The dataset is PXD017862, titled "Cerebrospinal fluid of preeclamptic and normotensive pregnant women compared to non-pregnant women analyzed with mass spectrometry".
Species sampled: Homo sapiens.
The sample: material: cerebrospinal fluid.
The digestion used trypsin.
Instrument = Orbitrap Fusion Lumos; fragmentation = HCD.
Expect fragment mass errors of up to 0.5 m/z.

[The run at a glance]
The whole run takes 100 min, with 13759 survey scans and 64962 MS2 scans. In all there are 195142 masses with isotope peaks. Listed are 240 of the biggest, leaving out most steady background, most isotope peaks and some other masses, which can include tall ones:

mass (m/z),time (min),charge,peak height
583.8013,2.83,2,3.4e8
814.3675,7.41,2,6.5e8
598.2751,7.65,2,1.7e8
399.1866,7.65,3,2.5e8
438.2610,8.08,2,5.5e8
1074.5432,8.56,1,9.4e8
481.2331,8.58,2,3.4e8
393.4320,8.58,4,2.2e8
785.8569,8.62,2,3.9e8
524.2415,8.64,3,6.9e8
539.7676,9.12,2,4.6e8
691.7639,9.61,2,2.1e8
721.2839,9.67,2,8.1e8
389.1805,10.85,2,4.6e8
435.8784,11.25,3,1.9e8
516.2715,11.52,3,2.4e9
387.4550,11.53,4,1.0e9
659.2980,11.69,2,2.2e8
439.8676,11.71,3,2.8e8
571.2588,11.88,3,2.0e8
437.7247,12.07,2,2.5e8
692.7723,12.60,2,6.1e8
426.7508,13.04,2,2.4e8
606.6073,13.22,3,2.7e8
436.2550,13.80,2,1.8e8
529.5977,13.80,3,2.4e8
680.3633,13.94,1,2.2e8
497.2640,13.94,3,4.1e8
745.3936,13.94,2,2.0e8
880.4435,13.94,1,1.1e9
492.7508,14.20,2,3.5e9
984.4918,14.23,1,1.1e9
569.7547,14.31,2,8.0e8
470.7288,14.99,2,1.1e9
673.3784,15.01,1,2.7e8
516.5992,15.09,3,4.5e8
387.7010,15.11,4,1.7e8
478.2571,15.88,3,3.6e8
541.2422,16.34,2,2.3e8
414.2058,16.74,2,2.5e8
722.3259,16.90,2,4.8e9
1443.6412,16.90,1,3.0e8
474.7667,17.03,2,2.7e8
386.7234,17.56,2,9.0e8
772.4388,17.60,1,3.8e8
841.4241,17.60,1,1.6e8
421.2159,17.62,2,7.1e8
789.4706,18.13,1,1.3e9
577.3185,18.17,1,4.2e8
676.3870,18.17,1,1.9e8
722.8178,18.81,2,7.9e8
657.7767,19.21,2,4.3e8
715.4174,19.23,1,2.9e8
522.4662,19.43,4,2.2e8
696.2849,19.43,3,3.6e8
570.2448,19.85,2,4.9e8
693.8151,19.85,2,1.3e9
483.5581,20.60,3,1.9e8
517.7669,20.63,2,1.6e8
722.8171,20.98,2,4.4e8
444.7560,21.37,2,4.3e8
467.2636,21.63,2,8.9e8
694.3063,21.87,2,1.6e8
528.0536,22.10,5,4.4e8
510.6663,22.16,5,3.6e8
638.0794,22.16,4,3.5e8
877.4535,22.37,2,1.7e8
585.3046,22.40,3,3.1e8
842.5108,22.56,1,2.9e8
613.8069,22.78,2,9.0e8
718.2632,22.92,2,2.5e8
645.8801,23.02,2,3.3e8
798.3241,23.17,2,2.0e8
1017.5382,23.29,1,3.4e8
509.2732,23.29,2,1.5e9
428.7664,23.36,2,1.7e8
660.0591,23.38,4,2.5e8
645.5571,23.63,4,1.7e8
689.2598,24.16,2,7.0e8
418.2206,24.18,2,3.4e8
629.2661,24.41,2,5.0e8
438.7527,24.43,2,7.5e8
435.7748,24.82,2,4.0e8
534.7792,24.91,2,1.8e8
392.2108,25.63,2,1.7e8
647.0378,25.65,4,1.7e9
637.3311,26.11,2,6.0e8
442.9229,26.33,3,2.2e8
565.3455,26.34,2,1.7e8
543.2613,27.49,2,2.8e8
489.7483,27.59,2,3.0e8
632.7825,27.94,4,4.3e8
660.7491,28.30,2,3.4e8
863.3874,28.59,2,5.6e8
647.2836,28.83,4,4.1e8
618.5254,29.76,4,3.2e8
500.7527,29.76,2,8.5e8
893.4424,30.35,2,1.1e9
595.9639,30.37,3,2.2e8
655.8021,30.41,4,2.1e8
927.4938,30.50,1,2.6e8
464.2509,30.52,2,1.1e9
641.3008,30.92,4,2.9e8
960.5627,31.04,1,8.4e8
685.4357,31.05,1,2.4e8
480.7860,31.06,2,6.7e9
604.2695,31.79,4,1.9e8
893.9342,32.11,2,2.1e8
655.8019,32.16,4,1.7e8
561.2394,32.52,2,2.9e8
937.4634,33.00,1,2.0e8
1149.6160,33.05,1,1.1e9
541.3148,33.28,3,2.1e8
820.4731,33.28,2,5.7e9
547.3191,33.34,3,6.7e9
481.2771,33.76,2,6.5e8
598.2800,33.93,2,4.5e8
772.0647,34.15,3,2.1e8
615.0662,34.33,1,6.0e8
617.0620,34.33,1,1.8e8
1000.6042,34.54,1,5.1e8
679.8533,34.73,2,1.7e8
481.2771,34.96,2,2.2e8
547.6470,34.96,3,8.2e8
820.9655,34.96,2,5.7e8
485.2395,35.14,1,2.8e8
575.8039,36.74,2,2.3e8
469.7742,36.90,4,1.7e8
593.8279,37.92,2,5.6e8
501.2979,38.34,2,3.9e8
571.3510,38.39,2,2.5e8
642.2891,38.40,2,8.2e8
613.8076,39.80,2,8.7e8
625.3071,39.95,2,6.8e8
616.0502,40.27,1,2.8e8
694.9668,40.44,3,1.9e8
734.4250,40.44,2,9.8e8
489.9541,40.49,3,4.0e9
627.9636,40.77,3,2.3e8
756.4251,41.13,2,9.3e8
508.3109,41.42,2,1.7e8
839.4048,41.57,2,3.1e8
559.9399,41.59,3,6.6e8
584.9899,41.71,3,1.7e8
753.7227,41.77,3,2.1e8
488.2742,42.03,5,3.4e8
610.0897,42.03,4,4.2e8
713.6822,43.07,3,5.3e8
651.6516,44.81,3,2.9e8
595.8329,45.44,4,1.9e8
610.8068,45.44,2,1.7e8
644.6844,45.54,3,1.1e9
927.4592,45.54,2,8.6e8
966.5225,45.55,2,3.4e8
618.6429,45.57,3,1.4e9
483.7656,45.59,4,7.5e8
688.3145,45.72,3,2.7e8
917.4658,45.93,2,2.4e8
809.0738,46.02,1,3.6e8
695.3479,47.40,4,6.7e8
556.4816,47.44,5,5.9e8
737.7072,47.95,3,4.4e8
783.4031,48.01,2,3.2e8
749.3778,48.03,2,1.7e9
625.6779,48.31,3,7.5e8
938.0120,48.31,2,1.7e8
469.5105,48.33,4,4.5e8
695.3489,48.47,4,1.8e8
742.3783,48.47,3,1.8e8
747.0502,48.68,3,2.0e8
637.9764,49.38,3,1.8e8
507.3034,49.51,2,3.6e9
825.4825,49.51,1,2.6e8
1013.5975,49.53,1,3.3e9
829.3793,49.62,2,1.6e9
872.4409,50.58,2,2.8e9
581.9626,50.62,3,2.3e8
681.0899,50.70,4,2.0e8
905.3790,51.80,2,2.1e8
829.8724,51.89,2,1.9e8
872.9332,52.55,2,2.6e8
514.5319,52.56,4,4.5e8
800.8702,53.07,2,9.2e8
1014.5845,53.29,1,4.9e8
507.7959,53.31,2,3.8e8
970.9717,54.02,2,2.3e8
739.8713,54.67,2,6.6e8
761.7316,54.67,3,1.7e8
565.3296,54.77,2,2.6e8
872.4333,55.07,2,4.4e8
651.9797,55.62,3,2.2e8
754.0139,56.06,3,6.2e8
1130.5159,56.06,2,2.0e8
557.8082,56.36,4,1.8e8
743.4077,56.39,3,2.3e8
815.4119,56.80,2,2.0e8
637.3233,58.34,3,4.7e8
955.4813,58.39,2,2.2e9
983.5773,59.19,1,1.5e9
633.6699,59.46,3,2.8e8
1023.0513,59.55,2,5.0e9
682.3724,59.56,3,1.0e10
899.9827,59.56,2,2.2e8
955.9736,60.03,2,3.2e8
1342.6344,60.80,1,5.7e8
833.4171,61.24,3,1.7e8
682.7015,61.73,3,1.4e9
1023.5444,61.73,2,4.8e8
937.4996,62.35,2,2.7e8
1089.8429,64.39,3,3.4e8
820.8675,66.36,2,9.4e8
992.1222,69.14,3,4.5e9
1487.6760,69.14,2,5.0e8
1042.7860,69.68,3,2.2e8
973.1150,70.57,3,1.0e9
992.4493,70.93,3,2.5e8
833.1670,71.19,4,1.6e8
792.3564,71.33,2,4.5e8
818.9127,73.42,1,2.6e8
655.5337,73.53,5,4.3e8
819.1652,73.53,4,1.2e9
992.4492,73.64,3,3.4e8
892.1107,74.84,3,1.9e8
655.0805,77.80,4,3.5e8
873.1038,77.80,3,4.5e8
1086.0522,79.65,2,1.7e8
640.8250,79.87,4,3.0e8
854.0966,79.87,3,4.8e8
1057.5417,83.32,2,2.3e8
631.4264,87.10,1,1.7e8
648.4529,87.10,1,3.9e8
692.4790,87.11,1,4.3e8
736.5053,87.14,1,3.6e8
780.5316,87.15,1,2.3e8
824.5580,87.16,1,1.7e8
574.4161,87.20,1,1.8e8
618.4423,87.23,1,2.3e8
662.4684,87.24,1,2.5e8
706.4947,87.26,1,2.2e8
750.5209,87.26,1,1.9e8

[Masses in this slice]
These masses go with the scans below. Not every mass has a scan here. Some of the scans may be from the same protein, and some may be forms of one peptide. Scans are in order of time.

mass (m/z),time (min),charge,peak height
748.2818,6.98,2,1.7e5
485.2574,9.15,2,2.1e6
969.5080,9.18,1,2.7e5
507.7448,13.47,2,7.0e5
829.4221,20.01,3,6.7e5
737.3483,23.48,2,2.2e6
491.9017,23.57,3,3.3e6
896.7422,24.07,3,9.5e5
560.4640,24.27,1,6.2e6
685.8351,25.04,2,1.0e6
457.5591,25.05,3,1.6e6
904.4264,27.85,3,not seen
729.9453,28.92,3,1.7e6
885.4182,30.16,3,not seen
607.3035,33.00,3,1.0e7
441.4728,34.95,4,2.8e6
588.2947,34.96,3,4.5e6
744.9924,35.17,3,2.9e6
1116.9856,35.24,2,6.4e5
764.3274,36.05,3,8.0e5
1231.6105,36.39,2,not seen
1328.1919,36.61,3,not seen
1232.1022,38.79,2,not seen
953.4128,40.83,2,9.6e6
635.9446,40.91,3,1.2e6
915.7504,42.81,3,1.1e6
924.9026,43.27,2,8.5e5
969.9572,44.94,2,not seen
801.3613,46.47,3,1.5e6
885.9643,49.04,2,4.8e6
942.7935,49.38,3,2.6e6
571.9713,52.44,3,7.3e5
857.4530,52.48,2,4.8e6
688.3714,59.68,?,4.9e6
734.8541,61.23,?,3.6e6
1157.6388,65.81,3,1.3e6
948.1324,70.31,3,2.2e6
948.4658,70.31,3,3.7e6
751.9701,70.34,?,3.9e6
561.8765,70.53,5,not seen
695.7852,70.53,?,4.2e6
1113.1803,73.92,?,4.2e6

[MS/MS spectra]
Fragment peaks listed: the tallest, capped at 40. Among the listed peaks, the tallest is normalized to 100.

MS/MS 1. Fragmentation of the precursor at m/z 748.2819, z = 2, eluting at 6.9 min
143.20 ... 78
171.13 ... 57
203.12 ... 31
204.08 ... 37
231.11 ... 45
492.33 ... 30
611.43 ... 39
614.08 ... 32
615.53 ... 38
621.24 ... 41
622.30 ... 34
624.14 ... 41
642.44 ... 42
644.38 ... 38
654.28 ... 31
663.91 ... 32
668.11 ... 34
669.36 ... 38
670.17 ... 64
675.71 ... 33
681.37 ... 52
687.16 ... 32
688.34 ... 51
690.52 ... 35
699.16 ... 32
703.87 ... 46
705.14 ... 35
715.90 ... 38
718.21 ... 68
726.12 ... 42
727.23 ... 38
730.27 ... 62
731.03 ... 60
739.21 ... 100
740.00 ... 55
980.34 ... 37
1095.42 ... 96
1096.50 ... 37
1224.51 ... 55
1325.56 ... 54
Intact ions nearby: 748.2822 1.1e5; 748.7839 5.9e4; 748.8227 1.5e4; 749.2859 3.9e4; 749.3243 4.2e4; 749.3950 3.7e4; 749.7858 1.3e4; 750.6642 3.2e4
Peaks accounted for: [(143.20, "a2"), (171.13, "b2"), (492.33, "y4"), (621.24, "y5"), (739.21, "prec-H2O++"), (980.34, "y8"), (1095.42, "y9"), (1096.50, "y9 iso1"), (1224.51, "y10"), (1325.56, "y11")]
Top candidate: AVTEDDEDEDDDK, probability 0.99

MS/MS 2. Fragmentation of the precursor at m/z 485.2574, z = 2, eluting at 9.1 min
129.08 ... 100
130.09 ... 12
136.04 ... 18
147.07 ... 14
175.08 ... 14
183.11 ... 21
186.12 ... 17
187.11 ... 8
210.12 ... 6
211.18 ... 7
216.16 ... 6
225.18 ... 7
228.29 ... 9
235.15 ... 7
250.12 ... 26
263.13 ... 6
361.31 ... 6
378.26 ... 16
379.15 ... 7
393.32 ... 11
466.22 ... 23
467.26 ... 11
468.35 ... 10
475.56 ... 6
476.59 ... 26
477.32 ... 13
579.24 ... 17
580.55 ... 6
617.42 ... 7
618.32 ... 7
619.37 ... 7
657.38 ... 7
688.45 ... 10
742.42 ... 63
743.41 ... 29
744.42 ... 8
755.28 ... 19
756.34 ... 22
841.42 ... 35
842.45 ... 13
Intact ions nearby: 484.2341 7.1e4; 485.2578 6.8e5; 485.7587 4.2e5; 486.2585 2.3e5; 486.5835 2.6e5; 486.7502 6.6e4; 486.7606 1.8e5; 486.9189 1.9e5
Peaks accounted for: [(129.08, "y1-H2O"), (136.04, "imm Y"), (147.07, "y1"), (210.12, "b2-H2O"), (211.18, "b2-NH3"), (228.29, "b2"), (250.12, "y2"), (379.15, "y3"), (466.22, "y4"), (476.59, "prec-H2O++"), (579.24, "y5"), (742.42, "y6"), (743.41, "y6 iso1"), (841.42, "y7"), (842.45, "y7 iso1")]
Top candidate: KVYLSECK, probability 0.99

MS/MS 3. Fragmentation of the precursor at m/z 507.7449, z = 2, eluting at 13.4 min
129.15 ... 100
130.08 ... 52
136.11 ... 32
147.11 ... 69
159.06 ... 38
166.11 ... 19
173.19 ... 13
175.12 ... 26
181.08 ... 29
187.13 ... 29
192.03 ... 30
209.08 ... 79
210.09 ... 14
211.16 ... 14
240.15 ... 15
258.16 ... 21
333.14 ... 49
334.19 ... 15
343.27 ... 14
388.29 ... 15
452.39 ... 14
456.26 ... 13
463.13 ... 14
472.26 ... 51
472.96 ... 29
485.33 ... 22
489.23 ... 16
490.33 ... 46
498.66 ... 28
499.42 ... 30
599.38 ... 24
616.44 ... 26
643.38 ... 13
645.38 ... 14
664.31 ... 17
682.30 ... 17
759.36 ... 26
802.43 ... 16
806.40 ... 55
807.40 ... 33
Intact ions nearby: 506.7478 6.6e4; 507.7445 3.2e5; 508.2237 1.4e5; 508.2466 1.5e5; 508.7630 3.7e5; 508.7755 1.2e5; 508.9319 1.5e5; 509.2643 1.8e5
Peaks accounted for: [(129.15, "y1-H2O"), (147.11, "y1"), (159.06, "imm W"), (181.08, "a2"), (209.08, "b2"), (333.14, "y2"), (472.26, "y8++"), (498.66, "prec-H2O++"), (616.44, "y5"), (664.31, "b7-H2O"), (682.30, "b7"), (806.40, "y7"), (807.40, "y7 iso1")]
Top candidate: AHSCPSVWK, probability 0.99

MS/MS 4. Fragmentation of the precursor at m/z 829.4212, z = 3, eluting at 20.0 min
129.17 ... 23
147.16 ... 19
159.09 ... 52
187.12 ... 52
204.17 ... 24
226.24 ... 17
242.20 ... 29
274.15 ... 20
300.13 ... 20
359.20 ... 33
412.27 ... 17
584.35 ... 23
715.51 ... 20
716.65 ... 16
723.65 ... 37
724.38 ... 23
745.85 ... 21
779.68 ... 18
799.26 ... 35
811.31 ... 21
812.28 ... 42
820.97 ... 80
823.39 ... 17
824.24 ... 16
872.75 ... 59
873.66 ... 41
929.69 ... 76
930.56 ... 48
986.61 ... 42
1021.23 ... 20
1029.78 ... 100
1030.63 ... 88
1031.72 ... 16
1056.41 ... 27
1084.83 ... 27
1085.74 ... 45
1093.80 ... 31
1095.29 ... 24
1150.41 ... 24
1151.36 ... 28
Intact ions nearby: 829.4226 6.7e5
Peaks accounted for: [(129.17, "y1-H2O"), (147.16, "y1"), (159.09, "a2"), (187.12, "b2"), (300.13, "b3"), (359.20, "y3"), (584.35, "y5"), (723.65, "y12++ or y19-H2O+++"), (823.39, "prec-H2O+++"), (872.75, "y15++"), (929.69, "y16++"), (1029.78, "y18++"), (1093.80, "y19++"), (1150.41, "y20++")]
Top candidate: SVLQSINPAEPHKEC(cam)PNPKPDK as its M+1 isotope, probability 0.65; SVLQSINPAEPHKEC(cam)PN(deam)PKPDK, probability 0.10; SVLQSIN(deam)PAEPHKEC(cam)PNPKPDK, probability 0.05; SVLQ(deam)SINPAEPHKEC(cam)PNPKPDK, probability 0.05

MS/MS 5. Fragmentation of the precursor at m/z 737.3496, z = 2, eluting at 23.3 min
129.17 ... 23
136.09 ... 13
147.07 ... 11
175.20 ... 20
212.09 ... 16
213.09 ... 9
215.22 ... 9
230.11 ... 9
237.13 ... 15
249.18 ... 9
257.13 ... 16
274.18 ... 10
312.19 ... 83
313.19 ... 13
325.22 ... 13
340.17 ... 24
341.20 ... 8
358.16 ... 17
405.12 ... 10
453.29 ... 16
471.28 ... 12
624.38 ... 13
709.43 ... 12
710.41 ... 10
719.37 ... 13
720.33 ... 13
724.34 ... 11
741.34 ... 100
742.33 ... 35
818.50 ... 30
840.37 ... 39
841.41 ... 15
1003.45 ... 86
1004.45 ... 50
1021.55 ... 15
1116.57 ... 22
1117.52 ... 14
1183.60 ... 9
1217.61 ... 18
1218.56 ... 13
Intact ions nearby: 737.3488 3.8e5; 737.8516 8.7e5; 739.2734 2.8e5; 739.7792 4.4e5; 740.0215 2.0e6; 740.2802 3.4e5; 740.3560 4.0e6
Peaks accounted for: [(129.17, "b2"), (136.09, "imm Y"), (175.20, "y1"), (257.13, "b3"), (312.19, "y2"), (340.17, "b4-H2O"), (358.16, "b4"), (453.29, "b5-H2O"), (471.28, "b5"), (724.34, "y6-NH3"), (741.34, "y6"), (742.33, "y6 iso1"), (840.37, "y7"), (841.41, "y7 iso1"), (1003.45, "y8"), (1004.45, "y8 iso1"), (1116.57, "y9"), (1117.52, "y9 iso1"), (1217.61, "y10"), (1218.56, "y10 iso1")]
Top candidate: GAQTLYVPNCDHR, probability 0.99

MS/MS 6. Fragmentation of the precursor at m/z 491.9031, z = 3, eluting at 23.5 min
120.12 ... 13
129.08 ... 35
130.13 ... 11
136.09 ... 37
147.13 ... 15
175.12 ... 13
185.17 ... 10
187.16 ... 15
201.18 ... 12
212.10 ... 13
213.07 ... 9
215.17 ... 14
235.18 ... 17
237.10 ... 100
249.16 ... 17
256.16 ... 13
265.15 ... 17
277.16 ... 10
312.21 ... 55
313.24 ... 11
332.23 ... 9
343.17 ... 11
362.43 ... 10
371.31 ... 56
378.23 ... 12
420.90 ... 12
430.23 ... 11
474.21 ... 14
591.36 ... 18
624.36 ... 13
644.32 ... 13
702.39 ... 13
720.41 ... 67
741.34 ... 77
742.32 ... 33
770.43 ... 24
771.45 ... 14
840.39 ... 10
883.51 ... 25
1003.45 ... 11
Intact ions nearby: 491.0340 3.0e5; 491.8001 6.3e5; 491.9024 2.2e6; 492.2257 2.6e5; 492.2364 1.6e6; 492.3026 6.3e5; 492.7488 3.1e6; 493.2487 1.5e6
Same neutral mass as scan 5, in a different charge state and at about the same time. Shared peaks include that scan's b2, y1, y2, y6, y7 and y8.
Peaks accounted for: [(129.08, "b2"), (136.09, "imm Y"), (175.12, "y1"), (312.21, "y2"), (371.31, "y6++"), (420.90, "y7++"), (644.32, "y5"), (741.34, "y6"), (742.32, "y6 iso1"), (840.39, "y7"), (1003.45, "y8")]
Top candidate: GAQTLYVPNCDHR, probability 0.99

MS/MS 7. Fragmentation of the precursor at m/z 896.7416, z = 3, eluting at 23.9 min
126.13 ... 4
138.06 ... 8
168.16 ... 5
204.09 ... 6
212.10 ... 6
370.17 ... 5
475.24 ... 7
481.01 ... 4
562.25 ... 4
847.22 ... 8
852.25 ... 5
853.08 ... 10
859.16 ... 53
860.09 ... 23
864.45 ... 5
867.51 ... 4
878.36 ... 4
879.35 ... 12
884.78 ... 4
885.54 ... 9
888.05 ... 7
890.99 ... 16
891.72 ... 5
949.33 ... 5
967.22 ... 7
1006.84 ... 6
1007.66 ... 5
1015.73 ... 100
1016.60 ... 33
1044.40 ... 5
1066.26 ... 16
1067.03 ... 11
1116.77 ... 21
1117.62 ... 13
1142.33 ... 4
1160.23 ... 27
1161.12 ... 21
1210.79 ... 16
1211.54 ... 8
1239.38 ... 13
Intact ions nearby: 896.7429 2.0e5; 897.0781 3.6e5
Peaks accounted for: [(212.10, "b2"), (370.17, "b4"), (475.24, "y8++"), (853.08, "y25-H2O+++ or y25-NH3+++"), (859.16, "y16++ or y25+++"), (890.99, "prec-H2O+++"), (949.33, "y8"), (967.22, "y18++"), (1015.73, "y19++"), (1066.26, "y20++"), (1116.77, "y21++"), (1160.23, "y22++"), (1210.79, "y23++"), (1239.38, "y24++")]
Top candidate: NPGTSTTPSQPNSAGVQDTEMGPCRR, probability 0.90

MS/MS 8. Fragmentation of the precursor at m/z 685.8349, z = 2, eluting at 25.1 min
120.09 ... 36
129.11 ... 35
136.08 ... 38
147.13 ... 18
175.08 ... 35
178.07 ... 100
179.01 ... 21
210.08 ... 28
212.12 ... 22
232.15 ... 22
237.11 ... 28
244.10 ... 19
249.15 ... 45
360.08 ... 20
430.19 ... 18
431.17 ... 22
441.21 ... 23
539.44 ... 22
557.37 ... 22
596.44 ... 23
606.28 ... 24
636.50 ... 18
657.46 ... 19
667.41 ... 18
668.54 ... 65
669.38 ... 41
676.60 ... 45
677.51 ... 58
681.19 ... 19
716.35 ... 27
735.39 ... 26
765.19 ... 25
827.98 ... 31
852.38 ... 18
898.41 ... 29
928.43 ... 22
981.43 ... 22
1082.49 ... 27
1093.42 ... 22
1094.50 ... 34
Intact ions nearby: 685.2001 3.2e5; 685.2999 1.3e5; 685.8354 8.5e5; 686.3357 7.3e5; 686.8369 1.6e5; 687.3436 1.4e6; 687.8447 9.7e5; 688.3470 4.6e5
Peaks accounted for: [(120.09, "imm F"), (136.08, "imm Y"), (175.08, "y1 or a2"), (232.15, "y2"), (441.21, "y4-H2O"), (606.28, "y5"), (636.50, "y10++"), (676.60, "prec-H2O++"), (735.39, "y6"), (765.19, "b6"), (898.41, "y7")]
Top candidate: VCNRYEFLNGR, probability 0.99

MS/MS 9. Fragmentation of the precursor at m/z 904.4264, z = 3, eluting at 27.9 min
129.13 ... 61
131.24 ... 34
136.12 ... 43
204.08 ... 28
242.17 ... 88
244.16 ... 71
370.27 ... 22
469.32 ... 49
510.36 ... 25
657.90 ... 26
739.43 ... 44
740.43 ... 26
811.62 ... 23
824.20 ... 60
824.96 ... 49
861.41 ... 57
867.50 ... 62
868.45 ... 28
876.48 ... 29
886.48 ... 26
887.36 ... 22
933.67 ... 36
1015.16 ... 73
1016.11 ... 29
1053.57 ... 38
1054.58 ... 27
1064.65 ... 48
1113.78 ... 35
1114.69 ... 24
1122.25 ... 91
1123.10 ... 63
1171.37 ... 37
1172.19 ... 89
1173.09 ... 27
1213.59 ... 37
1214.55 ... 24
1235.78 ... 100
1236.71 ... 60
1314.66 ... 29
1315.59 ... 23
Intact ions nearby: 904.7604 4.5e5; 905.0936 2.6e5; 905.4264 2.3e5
Peaks accounted for: [(129.13, "y1-H2O"), (136.12, "imm Y"), (242.17, "b2"), (244.16, "y2"), (370.27, "b3"), (469.32, "b4"), (510.36, "y4"), (657.90, "y11++"), (739.43, "y6"), (740.43, "y6 iso1"), (811.62, "y14++"), (824.20, "y21+++"), (867.50, "y7"), (868.45, "y7 iso1"), (933.67, "y16++"), (1015.16, "y17++"), (1053.57, "y9"), (1054.58, "y9 iso1"), (1064.65, "y18++"), (1122.25, "y19++"), (1171.37, "y20++"), (1213.59, "y10"), (1214.55, "y10 iso1"), (1235.78, "y21++"), (1314.66, "y11"), (1315.59, "y11 iso1")]
Top candidate: IQKVDVYDEGSYTC(cam)SVQTQHEPK, probability 0.99

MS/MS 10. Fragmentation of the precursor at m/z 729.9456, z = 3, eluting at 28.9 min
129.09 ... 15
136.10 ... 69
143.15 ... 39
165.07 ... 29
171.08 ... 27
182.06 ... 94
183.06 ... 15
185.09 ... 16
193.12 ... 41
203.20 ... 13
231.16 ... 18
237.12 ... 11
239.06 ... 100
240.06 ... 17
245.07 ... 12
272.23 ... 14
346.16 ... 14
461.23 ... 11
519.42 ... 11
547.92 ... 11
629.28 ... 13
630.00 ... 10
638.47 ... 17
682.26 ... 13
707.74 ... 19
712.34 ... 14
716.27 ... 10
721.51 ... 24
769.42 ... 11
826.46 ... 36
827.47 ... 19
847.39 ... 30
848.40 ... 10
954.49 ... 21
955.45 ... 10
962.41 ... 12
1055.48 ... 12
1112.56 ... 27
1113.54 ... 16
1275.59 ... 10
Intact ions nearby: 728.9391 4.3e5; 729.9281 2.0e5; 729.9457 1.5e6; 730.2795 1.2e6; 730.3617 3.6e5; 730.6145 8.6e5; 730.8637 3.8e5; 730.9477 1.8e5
Peaks accounted for: [(136.10, "imm Y"), (143.15, "a2"), (171.08, "b2"), (182.06, "y1"), (239.06, "y2"), (272.23, "b3"), (954.49, "y8"), (955.45, "y8 iso1")]
Top candidate: AVTEDDEDEDDDKEDEVGY, probability 0.90

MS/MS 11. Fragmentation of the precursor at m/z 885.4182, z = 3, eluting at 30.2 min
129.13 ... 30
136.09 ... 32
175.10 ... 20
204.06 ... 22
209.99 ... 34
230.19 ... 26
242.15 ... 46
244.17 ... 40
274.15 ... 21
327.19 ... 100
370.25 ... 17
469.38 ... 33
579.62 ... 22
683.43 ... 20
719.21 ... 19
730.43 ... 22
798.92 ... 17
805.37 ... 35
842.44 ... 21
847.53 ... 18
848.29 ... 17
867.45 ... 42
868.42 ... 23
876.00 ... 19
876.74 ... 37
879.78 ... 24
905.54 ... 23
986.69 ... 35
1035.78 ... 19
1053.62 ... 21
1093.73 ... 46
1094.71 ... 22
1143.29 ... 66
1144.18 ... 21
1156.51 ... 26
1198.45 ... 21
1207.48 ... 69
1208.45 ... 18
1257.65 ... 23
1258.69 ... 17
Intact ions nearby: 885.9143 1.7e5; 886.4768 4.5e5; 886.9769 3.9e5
Compared with scan 9, this peptide measures about 57.02 Da lighter. The peaks in common include that scan's b2, b3, b4, y2, y7 and y9. Moved by the same mass, divided by the ion's charge: scan 9's y10 to 1156.51, y11 to 1257.65, y17++ to 986.69, y18++ to 1035.78, y19++ to 1093.73.
Peaks accounted for: [(129.13, "y1-H2O"), (136.09, "imm Y"), (242.15, "b2"), (244.17, "y2"), (370.25, "b3"), (469.38, "b4"), (683.43, "b6"), (805.37, "y21+++"), (847.53, "y15++"), (867.45, "y7"), (868.42, "y7 iso1"), (879.78, "prec-H2O+++"), (986.69, "y17++"), (1035.78, "y18++"), (1053.62, "y9"), (1093.73, "y19++"), (1143.29, "y20++"), (1156.51, "y10"), (1207.48, "y21++"), (1257.65, "y11"), (1258.69, "y11 iso1")]
Top candidate: IQKVDVYDEGSYTCSVQTQHEPK, probability 0.99

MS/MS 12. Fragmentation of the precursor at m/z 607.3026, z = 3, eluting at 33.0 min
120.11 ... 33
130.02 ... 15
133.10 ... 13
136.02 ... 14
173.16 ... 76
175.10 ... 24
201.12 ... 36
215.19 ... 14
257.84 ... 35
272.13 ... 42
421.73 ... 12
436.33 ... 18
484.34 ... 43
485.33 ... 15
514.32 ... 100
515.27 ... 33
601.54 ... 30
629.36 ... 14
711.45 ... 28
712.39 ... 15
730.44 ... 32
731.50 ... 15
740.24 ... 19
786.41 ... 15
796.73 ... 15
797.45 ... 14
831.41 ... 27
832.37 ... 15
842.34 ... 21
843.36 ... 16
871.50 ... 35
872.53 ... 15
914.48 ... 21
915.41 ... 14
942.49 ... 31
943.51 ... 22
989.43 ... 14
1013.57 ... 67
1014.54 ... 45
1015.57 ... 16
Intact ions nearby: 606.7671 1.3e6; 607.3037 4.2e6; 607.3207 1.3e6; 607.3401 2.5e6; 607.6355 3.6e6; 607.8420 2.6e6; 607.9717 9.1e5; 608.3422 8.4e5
Peaks accounted for: [(120.11, "imm F"), (175.10, "y1"), (215.19, "a2"), (257.84, "y4++"), (421.73, "b6++"), (514.32, "y4"), (515.27, "y4 iso1"), (601.54, "prec-H2O+++"), (629.36, "y5"), (711.45, "y11++"), (730.44, "y6"), (731.50, "y6 iso1"), (831.41, "y7"), (832.37, "y7 iso1"), (842.34, "b6"), (989.43, "b7")]
Top candidate: ELRPWC(cam)FTTDPNKR, probability 0.99

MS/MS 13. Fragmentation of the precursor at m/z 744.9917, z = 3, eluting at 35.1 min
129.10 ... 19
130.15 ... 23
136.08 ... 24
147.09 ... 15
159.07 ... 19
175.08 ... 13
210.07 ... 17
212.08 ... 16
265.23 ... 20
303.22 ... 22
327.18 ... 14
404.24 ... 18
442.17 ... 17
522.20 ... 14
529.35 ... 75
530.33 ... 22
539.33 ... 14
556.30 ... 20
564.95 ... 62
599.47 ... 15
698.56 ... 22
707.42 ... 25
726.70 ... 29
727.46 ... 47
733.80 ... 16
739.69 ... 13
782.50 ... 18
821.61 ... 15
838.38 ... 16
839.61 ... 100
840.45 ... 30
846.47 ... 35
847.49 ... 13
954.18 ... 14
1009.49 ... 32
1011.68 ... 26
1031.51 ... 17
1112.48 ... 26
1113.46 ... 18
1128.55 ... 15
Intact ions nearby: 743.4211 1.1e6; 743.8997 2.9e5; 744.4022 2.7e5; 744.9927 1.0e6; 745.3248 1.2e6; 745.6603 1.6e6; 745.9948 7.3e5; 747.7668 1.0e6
Peaks accounted for: [(136.08, "imm Y"), (159.07, "imm W"), (175.08, "y1"), (212.08, "b2"), (265.23, "y4++"), (303.22, "y2"), (327.18, "b3"), (529.35, "y4"), (530.33, "y4 iso1"), (556.30, "b5"), (698.56, "y11++"), (726.70, "y12++"), (838.38, "b8"), (839.61, "y14++"), (846.47, "y7"), (847.49, "y7 iso1"), (954.18, "y16++"), (1009.49, "y8"), (1011.68, "y17++"), (1112.48, "y9"), (1113.46, "y9 iso1")]
Top candidate: NPDNDPQGPWCYTTDPEKR, probability 0.99

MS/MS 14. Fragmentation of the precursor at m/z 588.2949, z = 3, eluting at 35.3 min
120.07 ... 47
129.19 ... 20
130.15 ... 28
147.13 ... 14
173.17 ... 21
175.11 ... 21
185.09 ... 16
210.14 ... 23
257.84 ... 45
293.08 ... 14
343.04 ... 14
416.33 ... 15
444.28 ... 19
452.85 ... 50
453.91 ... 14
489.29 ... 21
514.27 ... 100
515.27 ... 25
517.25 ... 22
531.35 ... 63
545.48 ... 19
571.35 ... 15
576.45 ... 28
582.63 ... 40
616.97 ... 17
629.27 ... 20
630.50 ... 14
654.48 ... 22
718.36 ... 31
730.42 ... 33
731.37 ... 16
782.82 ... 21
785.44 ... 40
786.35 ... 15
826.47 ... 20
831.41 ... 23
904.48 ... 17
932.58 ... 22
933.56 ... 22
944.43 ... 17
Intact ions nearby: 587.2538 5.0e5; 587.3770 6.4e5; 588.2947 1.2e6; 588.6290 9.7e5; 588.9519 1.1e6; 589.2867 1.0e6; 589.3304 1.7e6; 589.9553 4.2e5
Compared with scan 12, this peptide measures about 57.02 Da lighter. Shared peaks include that scan's y1, y4, y4++, y5, y6 and y7. Moved by the same mass: scan 12's b6 to 785.44, b7 to 932.58.
Peaks accounted for: [(120.07, "imm F"), (175.11, "y1"), (257.84, "y4++"), (416.33, "y7++"), (514.27, "y4"), (515.27, "y4 iso1"), (517.25, "b8++"), (545.48, "y13+++"), (582.63, "prec-H2O+++"), (629.27, "y5"), (730.42, "y6"), (731.37, "y6 iso1"), (785.44, "b6"), (786.35, "b6 iso1"), (831.41, "y7"), (932.58, "b7")]
Top candidate: ELRPWCFTTDPNKR, probability 0.90

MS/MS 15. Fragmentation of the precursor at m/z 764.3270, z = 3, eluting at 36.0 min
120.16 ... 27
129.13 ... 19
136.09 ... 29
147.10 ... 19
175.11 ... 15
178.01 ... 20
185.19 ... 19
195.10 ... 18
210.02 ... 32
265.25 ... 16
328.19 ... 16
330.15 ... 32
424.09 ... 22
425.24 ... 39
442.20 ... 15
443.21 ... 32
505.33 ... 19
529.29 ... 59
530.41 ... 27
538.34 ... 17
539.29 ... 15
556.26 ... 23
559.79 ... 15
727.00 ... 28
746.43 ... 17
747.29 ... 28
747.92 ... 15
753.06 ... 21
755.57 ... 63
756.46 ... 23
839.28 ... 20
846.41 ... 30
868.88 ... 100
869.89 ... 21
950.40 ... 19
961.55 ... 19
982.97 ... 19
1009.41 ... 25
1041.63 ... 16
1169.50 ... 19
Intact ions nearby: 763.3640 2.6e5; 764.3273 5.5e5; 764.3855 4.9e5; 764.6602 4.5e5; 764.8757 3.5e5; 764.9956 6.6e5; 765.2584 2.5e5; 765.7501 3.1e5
Against scan 13, the neutral mass is about 58.01 Da heavier. The peaks in common include that scan's b5, y1, y4, y4++, y7 and y8. Shifted by that mass, divided by the ion's charge: that scan's y12++ to 755.57, y14++ to 868.88, y16++ to 982.97.
Peaks accounted for: [(136.09, "imm Y"), (175.11, "y1"), (195.10, "b2-NH3"), (265.25, "y4++"), (424.09, "b4-NH3"), (505.33, "y8++"), (529.29, "y4"), (530.41, "y4 iso1"), (556.26, "b5"), (727.00, "y11++"), (746.43, "y12-H2O++"), (755.57, "y12++"), (839.28, "b8"), (846.41, "y7"), (868.88, "y14++"), (982.97, "y16++"), (1009.41, "y8"), (1169.50, "y9")]
Top candidate: NPDNDPQ(deam)GPWC(cam)YTTDPEKR, probability 0.85; NPDN(deam)DPQGPWC(cam)YTTDPEKR, probability 0.05

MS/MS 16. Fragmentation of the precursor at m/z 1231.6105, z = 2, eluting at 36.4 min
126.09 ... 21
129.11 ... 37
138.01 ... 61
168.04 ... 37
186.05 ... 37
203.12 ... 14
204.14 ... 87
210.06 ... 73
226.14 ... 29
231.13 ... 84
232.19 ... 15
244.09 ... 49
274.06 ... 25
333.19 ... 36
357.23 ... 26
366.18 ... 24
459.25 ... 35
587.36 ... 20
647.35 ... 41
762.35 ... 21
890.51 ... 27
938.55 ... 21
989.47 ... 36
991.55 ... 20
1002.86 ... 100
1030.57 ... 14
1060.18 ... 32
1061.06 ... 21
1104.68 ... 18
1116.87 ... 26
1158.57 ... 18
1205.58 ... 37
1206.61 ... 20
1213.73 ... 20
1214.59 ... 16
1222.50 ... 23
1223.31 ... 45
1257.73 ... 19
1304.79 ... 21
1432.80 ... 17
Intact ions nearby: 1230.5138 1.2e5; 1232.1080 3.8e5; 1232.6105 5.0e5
Peaks accounted for: [(129.11, "y1-H2O"), (203.12, "a2"), (231.13, "b2"), (333.19, "y3"), (459.25, "b4"), (587.36, "b5"), (647.35, "y6"), (762.35, "y7"), (890.51, "y8"), (938.55, "y17++"), (989.47, "y9"), (1002.86, "y18++"), (1030.57, "b9"), (1060.18, "y19++"), (1104.68, "y10"), (1116.87, "y20++"), (1158.57, "b10"), (1205.58, "y11"), (1206.61, "y11 iso1"), (1222.50, "prec-H2O++"), (1257.73, "b11"), (1304.79, "y12"), (1432.80, "y13")]
Top candidate: TEIDKPSQMQVTDVQDNSISVK, probability 0.99

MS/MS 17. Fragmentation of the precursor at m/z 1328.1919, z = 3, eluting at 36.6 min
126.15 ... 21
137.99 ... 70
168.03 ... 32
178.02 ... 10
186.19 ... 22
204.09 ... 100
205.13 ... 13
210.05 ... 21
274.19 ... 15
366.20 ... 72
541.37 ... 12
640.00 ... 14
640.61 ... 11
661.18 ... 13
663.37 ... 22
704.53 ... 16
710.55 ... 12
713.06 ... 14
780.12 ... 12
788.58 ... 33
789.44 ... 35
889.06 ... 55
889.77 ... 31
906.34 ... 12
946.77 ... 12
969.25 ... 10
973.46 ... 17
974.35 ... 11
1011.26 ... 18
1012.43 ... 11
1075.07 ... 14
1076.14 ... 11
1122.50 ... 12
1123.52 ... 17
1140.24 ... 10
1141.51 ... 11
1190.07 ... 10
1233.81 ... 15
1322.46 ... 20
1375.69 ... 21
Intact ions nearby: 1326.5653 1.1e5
Peaks accounted for: [(640.00, "y11++"), (661.18, "y5"), (704.53, "y12++"), (788.58, "y14++"), (889.06, "y17++"), (946.77, "y18++"), (973.46, "y8-NH3"), (974.35, "y8-NH3 iso1"), (1011.26, "y19++"), (1140.24, "y21++")]
Top candidate: C(cam)PGC(cam)GQGVQ(deam)AGC(cam)PGGC(cam)VEEEDGGSPAEGC(cam)AEAEGC(cam)LRR as its M+1 isotope, probability 0.40; C(cam)PGC(cam)GQ(deam)GVQAGC(cam)PGGC(cam)VEEEDGGSPAEGC(cam)AEAEGC(cam)LRR as its M+1 isotope, probability 0.35

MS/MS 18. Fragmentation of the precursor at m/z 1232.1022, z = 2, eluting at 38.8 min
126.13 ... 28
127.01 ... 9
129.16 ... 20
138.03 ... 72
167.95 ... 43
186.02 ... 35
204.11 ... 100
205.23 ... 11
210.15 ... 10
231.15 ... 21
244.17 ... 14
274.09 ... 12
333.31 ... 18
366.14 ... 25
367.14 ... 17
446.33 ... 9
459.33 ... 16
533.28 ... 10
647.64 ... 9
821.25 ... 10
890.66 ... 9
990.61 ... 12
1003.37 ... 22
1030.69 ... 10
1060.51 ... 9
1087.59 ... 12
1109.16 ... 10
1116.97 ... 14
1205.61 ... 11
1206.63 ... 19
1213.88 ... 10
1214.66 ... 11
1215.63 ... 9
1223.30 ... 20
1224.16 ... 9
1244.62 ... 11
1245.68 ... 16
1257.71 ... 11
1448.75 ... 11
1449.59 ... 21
Relative to scan 16, this peptide measures about 0.98 Da heavier. The peaks in common include scan 16's b2, b4, b9, b11, y3, y6 and y19++.
Peaks accounted for: [(129.16, "y1-H2O"), (231.15, "b2"), (333.31, "y3"), (446.33, "y4"), (459.33, "b4"), (533.28, "y5"), (647.64, "y6"), (890.66, "y16++"), (990.61, "y9"), (1003.37, "y18++"), (1030.69, "b9"), (1060.51, "y19++"), (1087.59, "y10-H2O"), (1206.63, "y11"), (1223.30, "prec-H2O++"), (1257.71, "b11")]
Top candidate: TEIDKPSQMQVTDVQ(deam)DNSISVK, probability 0.75; TEIDKPSQMQVTDVQDN(deam)SISVK, probability 0.10

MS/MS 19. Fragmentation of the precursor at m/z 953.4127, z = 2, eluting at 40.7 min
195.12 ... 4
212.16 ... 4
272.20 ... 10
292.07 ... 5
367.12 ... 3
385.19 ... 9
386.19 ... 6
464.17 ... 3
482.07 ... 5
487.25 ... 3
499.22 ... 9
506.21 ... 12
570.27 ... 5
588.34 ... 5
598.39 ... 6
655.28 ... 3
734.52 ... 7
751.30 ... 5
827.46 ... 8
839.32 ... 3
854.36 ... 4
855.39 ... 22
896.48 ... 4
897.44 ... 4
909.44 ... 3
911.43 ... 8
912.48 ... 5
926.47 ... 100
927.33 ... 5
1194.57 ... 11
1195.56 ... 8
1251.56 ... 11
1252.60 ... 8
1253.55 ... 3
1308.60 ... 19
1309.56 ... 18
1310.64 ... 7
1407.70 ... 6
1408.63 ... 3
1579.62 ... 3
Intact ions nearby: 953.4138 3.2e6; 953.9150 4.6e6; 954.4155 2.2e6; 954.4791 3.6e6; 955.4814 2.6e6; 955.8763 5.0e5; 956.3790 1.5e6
Peaks accounted for: [(195.12, "b2-NH3"), (212.16, "b2"), (272.20, "y2"), (367.12, "b4-NH3"), (386.19, "y3"), (482.07, "b5-NH3"), (487.25, "y4"), (499.22, "b5"), (588.34, "y5"), (598.39, "b6"), (655.28, "b7"), (734.52, "y6-NH3"), (751.30, "y6"), (896.48, "y16++"), (911.43, "y7"), (912.48, "y7 iso1"), (1194.57, "y9"), (1195.56, "y9 iso1"), (1251.56, "y10"), (1252.60, "y10 iso1"), (1308.60, "y11"), (1309.56, "y11 iso1"), (1407.70, "y12"), (1408.63, "y12 iso1"), (1579.62, "y14")]
Top candidate: NPDGDVGGPWC(cam)YTTNPR, probability 0.99

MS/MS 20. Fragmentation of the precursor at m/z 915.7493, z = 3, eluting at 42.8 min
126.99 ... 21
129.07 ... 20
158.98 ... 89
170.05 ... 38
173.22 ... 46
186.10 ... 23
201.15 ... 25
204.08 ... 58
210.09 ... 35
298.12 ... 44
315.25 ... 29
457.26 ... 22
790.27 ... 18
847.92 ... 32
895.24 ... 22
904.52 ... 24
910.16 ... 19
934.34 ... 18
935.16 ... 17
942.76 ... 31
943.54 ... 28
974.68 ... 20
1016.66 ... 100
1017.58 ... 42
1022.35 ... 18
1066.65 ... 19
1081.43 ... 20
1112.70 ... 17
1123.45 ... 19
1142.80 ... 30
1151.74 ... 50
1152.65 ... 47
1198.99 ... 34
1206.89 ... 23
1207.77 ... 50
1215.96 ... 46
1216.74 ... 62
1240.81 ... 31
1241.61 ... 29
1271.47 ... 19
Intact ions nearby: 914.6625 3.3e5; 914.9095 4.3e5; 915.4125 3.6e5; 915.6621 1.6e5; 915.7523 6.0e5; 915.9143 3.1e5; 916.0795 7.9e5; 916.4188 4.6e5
Peaks accounted for: [(129.07, "y1-H2O"), (158.98, "imm W"), (298.12, "b2-NH3"), (315.25, "b2"), (790.27, "y6"), (847.92, "y14++"), (934.34, "y16-H2O++ or y16-NH3++"), (942.76, "y16++"), (1016.66, "y17++"), (1123.45, "y19++"), (1151.74, "y20++"), (1215.96, "y21++"), (1240.81, "y10"), (1241.61, "y10 iso1"), (1271.47, "y22-H2O++ or y22-NH3++")]
Top candidate: WQEGNVFSCSVMHEALHNHYTQK, probability 0.90

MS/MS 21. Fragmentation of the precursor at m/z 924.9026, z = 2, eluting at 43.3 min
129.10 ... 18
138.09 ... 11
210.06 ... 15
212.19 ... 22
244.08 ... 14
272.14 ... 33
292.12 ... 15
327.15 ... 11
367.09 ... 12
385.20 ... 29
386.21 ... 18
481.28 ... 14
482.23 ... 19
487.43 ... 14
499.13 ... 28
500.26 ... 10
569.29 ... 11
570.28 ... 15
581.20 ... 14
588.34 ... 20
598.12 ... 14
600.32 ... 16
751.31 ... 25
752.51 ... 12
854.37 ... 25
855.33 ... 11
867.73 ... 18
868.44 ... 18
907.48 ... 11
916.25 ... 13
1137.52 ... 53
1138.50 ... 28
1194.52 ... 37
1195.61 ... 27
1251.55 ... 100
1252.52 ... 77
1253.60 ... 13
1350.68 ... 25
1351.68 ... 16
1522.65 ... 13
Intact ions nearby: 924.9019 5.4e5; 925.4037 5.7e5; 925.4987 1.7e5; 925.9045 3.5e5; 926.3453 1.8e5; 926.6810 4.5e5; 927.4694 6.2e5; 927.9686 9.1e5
Relative to scan 19, this peptide measures about 57.02 Da lighter. Shared peaks include that scan's b2, b5, y2, y3, y4, y5 and y6. Shifted by that mass: scan 19's y7 to 854.37, y9 to 1137.52, y10 to 1194.52, y11 to 1251.55, y12 to 1350.68.
Peaks accounted for: [(212.19, "b2"), (272.14, "y2"), (327.15, "b3"), (367.09, "b4-NH3"), (386.21, "y3"), (481.28, "b5-H2O"), (482.23, "b5-NH3"), (487.43, "y4"), (499.13, "b5"), (500.26, "b5 iso1"), (569.29, "y9++"), (570.28, "a6 or y5-H2O"), (581.20, "b6-NH3"), (588.34, "y5"), (598.12, "b6 or y10++"), (751.31, "y6"), (854.37, "y7"), (855.33, "y7 iso1"), (1137.52, "y9"), (1138.50, "y9 iso1"), (1194.52, "y10"), (1195.61, "y10 iso1"), (1251.55, "y11"), (1252.52, "y11 iso1"), (1350.68, "y12"), (1351.68, "y12 iso1"), (1522.65, "y14")]
Top candidate: NPDGDVGGPWCYTTNPR, probability 0.99

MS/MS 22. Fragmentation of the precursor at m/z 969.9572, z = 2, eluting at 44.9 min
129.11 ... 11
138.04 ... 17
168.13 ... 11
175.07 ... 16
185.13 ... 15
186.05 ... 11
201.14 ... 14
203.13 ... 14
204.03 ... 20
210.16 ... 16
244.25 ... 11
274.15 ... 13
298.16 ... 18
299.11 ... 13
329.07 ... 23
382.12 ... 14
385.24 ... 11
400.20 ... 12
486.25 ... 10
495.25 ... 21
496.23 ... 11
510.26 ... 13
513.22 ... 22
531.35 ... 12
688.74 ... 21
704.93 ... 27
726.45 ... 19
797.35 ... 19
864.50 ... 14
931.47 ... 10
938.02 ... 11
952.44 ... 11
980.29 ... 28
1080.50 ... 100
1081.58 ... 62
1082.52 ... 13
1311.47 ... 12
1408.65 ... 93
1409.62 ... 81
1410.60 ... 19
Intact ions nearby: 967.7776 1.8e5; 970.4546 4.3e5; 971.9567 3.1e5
Peaks accounted for: [(175.07, "a2 or y1"), (185.13, "b2-H2O"), (203.13, "b2"), (298.16, "b3-H2O"), (385.24, "b4-H2O"), (510.26, "y4"), (513.22, "b6-H2O"), (531.35, "b6"), (704.93, "y12++"), (726.45, "y6"), (797.35, "y7"), (1080.50, "y9"), (1081.58, "y9 iso1"), (1311.47, "y11"), (1408.65, "y12"), (1409.62, "y12 iso1")]
Top candidate: TTLSGAPCQPWASEATYR, probability 0.90

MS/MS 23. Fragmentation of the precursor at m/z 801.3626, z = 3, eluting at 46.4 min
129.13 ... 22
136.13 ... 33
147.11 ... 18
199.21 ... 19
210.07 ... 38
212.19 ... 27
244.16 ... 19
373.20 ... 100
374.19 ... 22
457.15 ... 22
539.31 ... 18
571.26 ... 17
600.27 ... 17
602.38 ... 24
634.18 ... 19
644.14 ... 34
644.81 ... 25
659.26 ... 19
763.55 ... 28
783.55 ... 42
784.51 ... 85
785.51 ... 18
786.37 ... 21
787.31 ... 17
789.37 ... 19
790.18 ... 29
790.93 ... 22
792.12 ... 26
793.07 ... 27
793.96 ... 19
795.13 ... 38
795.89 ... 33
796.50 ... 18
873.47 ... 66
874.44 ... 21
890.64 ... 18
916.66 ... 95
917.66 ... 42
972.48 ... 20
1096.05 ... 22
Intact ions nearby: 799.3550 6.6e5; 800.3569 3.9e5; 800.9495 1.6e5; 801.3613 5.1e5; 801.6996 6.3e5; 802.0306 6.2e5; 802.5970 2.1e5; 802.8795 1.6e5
Peaks accounted for: [(129.13, "y1-H2O"), (136.13, "imm Y"), (147.11, "y1"), (212.19, "b2"), (373.20, "y3"), (374.19, "y3 iso1"), (571.26, "b5"), (600.27, "y6"), (634.18, "b11++"), (763.55, "y21+++"), (786.37, "y8"), (790.18, "y15++"), (873.47, "y9"), (874.44, "y9 iso1"), (916.66, "y17++"), (972.48, "y10"), (1096.05, "y20++")]
Top candidate: NPDEDPRGPWCYVSGEAGVPEK, probability 0.90

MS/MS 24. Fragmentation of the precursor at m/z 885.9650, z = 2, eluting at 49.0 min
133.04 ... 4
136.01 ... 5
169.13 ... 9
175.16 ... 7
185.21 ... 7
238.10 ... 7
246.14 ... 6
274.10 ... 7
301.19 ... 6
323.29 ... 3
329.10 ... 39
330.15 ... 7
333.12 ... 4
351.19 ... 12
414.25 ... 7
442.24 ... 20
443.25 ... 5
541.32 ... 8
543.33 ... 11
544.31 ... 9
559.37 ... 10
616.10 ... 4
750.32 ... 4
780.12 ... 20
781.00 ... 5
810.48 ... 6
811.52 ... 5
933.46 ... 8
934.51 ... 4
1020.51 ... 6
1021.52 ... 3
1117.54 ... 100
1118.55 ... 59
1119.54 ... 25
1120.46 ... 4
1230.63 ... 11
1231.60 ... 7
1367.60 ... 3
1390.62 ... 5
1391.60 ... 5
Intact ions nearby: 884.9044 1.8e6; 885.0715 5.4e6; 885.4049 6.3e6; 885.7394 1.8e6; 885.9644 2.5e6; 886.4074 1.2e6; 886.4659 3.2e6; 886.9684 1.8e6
Peaks accounted for: [(136.01, "imm Y"), (175.16, "y1"), (185.21, "a2"), (442.24, "y4-H2O"), (541.32, "b5"), (559.37, "y5"), (616.10, "y11++"), (780.12, "y14++"), (810.48, "a8"), (933.46, "y8"), (934.51, "y8 iso1"), (1020.51, "y9"), (1117.54, "y10"), (1118.55, "y10 iso1"), (1230.63, "y11"), (1231.60, "y11 iso1"), (1390.62, "y12")]
Top candidate: VIPAC(cam)LPSPNYVVADR, probability 0.99

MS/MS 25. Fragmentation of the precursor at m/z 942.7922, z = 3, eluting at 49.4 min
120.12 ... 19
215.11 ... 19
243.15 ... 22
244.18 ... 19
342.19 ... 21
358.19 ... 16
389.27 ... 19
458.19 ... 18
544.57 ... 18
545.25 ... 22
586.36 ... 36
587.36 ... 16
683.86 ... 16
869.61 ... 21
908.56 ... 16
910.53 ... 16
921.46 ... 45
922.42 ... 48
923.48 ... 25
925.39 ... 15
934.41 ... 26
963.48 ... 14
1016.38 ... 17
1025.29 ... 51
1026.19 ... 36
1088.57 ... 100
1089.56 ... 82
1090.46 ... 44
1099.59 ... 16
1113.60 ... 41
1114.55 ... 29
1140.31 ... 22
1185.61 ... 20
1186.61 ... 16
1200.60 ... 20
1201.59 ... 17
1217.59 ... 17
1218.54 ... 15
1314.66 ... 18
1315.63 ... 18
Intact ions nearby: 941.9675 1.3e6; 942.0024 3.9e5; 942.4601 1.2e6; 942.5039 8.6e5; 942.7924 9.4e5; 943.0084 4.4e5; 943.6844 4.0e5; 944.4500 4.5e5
Peaks accounted for: [(120.12, "imm F"), (215.11, "b2"), (389.27, "b7++"), (869.61, "b15++"), (934.41, "y9"), (1025.29, "y19++"), (1088.57, "y11"), (1140.31, "y21++"), (1200.60, "y12-NH3"), (1201.59, "y12-NH3 iso1"), (1217.59, "y12"), (1218.54, "y12 iso1")]
Top candidate: VDFGQTEPHTVLFHEPGSSSVWVGGR as its M+1 isotope, probability 0.85

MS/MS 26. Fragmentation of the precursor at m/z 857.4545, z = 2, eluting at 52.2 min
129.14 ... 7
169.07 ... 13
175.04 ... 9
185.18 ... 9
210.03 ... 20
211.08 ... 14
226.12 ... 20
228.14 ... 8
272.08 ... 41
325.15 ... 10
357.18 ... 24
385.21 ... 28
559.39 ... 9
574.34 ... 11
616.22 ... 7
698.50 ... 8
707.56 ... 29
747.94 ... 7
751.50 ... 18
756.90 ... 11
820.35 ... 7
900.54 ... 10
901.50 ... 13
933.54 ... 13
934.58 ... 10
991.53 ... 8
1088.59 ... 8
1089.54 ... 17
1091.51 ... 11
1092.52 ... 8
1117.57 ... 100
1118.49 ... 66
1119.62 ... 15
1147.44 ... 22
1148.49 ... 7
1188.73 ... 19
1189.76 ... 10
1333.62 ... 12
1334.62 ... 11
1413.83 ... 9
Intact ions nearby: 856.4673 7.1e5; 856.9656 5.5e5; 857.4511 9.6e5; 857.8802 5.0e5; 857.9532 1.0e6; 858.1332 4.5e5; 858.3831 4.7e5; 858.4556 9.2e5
Relative to scan 24, the neutral mass is about 57.02 Da lighter. Recurring here: scan 24's y1, y5, y8, y10 and y11++. Shifted by that mass, divided by the ion's charge: that scan's y12 to 1333.62, y14++ to 751.50.
Peaks accounted for: [(175.04, "y1"), (185.18, "a2"), (272.08, "y2-H2O"), (559.39, "y5"), (616.22, "y11++"), (751.50, "y14++"), (933.54, "y8"), (1117.57, "y10"), (1118.49, "y10 iso1"), (1333.62, "y12"), (1334.62, "y12 iso1")]
Top candidate: VIPACLPSPNYVVADR, probability 0.90

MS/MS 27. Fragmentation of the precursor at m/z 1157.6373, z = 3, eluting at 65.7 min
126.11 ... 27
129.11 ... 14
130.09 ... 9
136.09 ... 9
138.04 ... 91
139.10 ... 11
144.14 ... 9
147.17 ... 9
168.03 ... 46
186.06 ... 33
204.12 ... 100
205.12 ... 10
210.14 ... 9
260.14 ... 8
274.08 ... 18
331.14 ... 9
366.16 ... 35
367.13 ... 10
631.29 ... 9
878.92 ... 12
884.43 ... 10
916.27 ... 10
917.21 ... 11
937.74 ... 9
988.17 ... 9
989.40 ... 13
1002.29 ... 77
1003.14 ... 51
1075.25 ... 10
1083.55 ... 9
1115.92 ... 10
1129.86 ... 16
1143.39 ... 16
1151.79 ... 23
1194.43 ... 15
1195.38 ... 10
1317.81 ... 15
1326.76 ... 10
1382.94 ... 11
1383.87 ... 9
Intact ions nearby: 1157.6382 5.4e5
Peaks accounted for: [(129.11, "y1-H2O"), (136.09, "imm Y"), (147.17, "y1"), (260.14, "y2"), (331.14, "y3"), (884.43, "y16++ or b25+++"), (937.74, "b18++"), (1002.29, "b19++"), (1083.55, "y9"), (1129.86, "b22++"), (1194.43, "b23++"), (1317.81, "b12"), (1382.94, "b26++")]
Top candidate: EVVPRPRPGVTEATITGLEPGTEYTIYVIALK as its M+1 isotope, probability 0.40

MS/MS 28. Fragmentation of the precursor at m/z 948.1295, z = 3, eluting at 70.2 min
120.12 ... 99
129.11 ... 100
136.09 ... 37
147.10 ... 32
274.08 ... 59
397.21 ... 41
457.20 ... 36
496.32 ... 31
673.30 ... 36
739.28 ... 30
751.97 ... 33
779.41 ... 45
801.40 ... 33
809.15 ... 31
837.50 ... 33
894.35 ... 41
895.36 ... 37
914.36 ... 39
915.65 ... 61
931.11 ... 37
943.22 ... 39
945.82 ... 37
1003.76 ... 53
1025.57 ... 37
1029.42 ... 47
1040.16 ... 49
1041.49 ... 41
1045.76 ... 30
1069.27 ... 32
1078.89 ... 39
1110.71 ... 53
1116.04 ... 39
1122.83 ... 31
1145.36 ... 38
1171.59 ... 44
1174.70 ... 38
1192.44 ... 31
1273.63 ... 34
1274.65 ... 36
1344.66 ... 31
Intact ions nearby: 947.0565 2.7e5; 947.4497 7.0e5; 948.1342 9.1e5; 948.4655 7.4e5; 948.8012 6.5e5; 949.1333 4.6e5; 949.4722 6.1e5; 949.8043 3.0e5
Peaks accounted for: [(120.12, "imm F"), (129.11, "y1-H2O"), (136.09, "imm Y"), (147.10, "y1"), (457.20, "y3"), (673.30, "y5"), (801.40, "y6"), (894.35, "b9"), (914.36, "y7"), (1003.76, "y17++"), (1029.42, "y8"), (1041.49, "b10"), (1174.70, "y20++"), (1273.63, "y10"), (1344.66, "y11")]
Top candidate: VPANLENVGFEVQTAEDDLKTDFYK, probability 0.99

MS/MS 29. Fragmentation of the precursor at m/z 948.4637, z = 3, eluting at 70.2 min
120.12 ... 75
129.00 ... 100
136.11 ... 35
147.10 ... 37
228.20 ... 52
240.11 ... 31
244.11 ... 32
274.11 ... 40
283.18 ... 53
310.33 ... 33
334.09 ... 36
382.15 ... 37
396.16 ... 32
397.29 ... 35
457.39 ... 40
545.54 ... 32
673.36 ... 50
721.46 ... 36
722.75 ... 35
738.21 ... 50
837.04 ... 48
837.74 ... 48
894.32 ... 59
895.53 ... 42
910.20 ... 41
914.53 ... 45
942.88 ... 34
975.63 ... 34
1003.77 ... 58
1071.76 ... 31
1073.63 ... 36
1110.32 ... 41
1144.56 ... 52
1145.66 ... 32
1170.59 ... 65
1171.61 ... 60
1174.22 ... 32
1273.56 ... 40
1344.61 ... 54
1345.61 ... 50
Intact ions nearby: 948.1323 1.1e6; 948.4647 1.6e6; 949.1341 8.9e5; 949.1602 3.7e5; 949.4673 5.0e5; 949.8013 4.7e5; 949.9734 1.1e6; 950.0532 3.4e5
Peaks accounted for: [(120.12, "imm F"), (129.00, "y1-H2O"), (136.11, "imm Y"), (147.10, "y1"), (240.11, "a3"), (310.33, "y2"), (382.15, "b4"), (457.39, "y3"), (673.36, "y5"), (738.21, "b7"), (837.04, "y14++"), (894.32, "b9"), (914.53, "y7"), (1003.77, "y17++"), (1110.32, "y19++"), (1144.56, "y9"), (1145.66, "y9 iso1"), (1170.59, "b11"), (1171.61, "b11 iso1"), (1273.56, "y10"), (1344.61, "y11"), (1345.61, "y11 iso1")]
Top candidate: VPANLENVGFEVQTAEDDLKTDFYK as its M+1 isotope, probability 0.90

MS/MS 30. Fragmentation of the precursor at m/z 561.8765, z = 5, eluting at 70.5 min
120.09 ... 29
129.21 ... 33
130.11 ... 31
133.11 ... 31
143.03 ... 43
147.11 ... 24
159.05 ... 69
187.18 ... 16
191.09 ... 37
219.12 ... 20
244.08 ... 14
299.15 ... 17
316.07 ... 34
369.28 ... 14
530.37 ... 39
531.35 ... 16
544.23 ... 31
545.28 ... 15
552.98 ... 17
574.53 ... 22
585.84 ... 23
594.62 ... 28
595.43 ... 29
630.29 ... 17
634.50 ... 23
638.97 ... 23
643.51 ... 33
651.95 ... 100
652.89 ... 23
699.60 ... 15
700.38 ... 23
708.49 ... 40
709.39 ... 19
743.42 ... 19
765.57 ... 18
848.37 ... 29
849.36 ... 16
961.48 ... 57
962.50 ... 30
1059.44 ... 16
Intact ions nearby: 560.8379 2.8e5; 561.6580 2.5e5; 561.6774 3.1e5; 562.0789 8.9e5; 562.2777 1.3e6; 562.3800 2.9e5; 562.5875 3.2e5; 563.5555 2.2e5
Peaks accounted for: [(129.21, "y1-H2O"), (147.11, "y1"), (187.18, "y3++"), (244.08, "y2"), (316.07, "b3"), (630.29, "y5"), (638.97, "y10++"), (700.38, "b15++"), (848.37, "b8"), (849.36, "b8 iso1")]
Top candidate: LMATQMTAAGLGPGVEQTKQ(deam)C(cam)KEEPK as its M+1 isotope, probability 0.35; LMATQMTAAGLGPGVEQ(deam)TKQ(deam)C(cam)KEEPK, probability 0.15; LMATQ(deam)MTAAGLGPGVEQ(deam)TKQC(cam)KEEPK, probability 0.05; LMATQ(deam)MTAAGLGPGVEQTKQ(deam)C(cam)KEEPK, probability 0.05

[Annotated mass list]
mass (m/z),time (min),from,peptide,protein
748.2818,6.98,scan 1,AVTEDDEDEDDDK,SPOCK1
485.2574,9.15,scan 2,KVYLSECK,PLG
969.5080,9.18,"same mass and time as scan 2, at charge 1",KVYLSECK,PLG
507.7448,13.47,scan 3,AHSCPSVWK,PROS1
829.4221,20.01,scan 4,SVLQSINPAEPHKEC(cam)PNPKPDK as its M+1 isotope (modification uncertain),SEMA7A
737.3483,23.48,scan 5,GAQTLYVPNCDHR,IGFBP6
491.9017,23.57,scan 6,GAQTLYVPNCDHR,IGFBP6
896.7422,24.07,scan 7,NPGTSTTPSQPNSAGVQDTEMGPCRR,IGFBP6
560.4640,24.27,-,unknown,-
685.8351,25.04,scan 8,VCNRYEFLNGR,PLG
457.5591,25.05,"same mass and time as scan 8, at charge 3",VCNRYEFLNGR,PLG
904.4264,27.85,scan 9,IQKVDVYDEGSYTC(cam)SVQTQHEPK,LSAMP
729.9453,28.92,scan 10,AVTEDDEDEDDDKEDEVGY,SPOCK1
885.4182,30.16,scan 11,IQKVDVYDEGSYTCSVQTQHEPK,LSAMP
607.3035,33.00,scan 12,ELRPWC(cam)FTTDPNKR,PLG
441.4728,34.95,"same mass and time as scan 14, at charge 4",ELRPWCFTTDPNKR,PLG
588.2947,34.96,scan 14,ELRPWCFTTDPNKR,PLG
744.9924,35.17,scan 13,NPDNDPQGPWCYTTDPEKR,PLG
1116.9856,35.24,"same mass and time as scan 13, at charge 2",NPDNDPQGPWCYTTDPEKR,PLG
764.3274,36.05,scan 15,NPDNDPQ(deam)GPWC(cam)YTTDPEKR (site uncertain),PLG
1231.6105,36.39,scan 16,TEIDKPSQMQVTDVQDNSISVK,FN1
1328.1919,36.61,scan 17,C(cam)PGC(cam)GQGVQ(deam)AGC(cam)PGGC(cam)VEEEDGGSPAEGC(cam)AEAEGC(cam)LRR as its M+1 isotope (only a guess),"IGFBP6, if the peptide is right"
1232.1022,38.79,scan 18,TEIDKPSQMQVTDVQ(deam)DNSISVK (site uncertain),FN1
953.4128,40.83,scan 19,NPDGDVGGPWC(cam)YTTNPR,PLG
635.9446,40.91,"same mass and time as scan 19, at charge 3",NPDGDVGGPWC(cam)YTTNPR,PLG
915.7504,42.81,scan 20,WQEGNVFSCSVMHEALHNHYTQK,IGHG4
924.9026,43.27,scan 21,NPDGDVGGPWCYTTNPR,PLG
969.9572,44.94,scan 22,TTLSGAPCQPWASEATYR,F12
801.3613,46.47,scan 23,NPDEDPRGPWCYVSGEAGVPEK,PIK3IP1
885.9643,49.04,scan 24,VIPAC(cam)LPSPNYVVADR,PLG
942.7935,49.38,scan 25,VDFGQTEPHTVLFHEPGSSSVWVGGR as its M+1 isotope,SEMA7A
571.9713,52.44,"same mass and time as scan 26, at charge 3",VIPACLPSPNYVVADR,PLG
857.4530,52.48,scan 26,VIPACLPSPNYVVADR,PLG
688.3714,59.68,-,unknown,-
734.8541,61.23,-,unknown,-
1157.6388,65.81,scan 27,EVVPRPRPGVTEATITGLEPGTEYTIYVIALK as its M+1 isotope (only a guess),"FN1, if the peptide is right"
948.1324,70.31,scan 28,VPANLENVGFEVQTAEDDLKTDFYK,C6
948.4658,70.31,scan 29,VPANLENVGFEVQTAEDDLKTDFYK as its M+1 isotope,C6
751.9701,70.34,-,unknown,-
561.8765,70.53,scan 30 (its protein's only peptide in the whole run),LMATQMTAAGLGPGVEQTKQ(deam)C(cam)KEEPK as its M+1 isotope (only a guess),"SYMPK, if the peptide is right (rests on one peptide)"
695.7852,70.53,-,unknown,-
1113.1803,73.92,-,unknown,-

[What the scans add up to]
- Scans 1 and 10: 2 peptides of Testican-1 (SPOCK1, Q08629). These scans cover residues 419-437 of its 439 residues.
- Scans 2, 8, 12, 13, 14, 15, 19, 21, 24 and 26: 6 peptides of Plasminogen (PLG, P00747). These scans cover residues 97-104, 154-172, 240-253, 533-549, 681-696 and 728-738 of its 810 residues.
- Scans 4 and 25: 2 peptides of Semaphorin-7A (SEMA7A, O75326). These scans cover residues 67-92 and 527-548 of its 666 residues.
- Scans 5, 6 and 7: 2 peptides of Insulin-like growth factor-binding protein 6 (IGFBP6, P24592). These scans cover residues 140-165 and 181-193 of its 240 residues. Scan 17 may belong here too.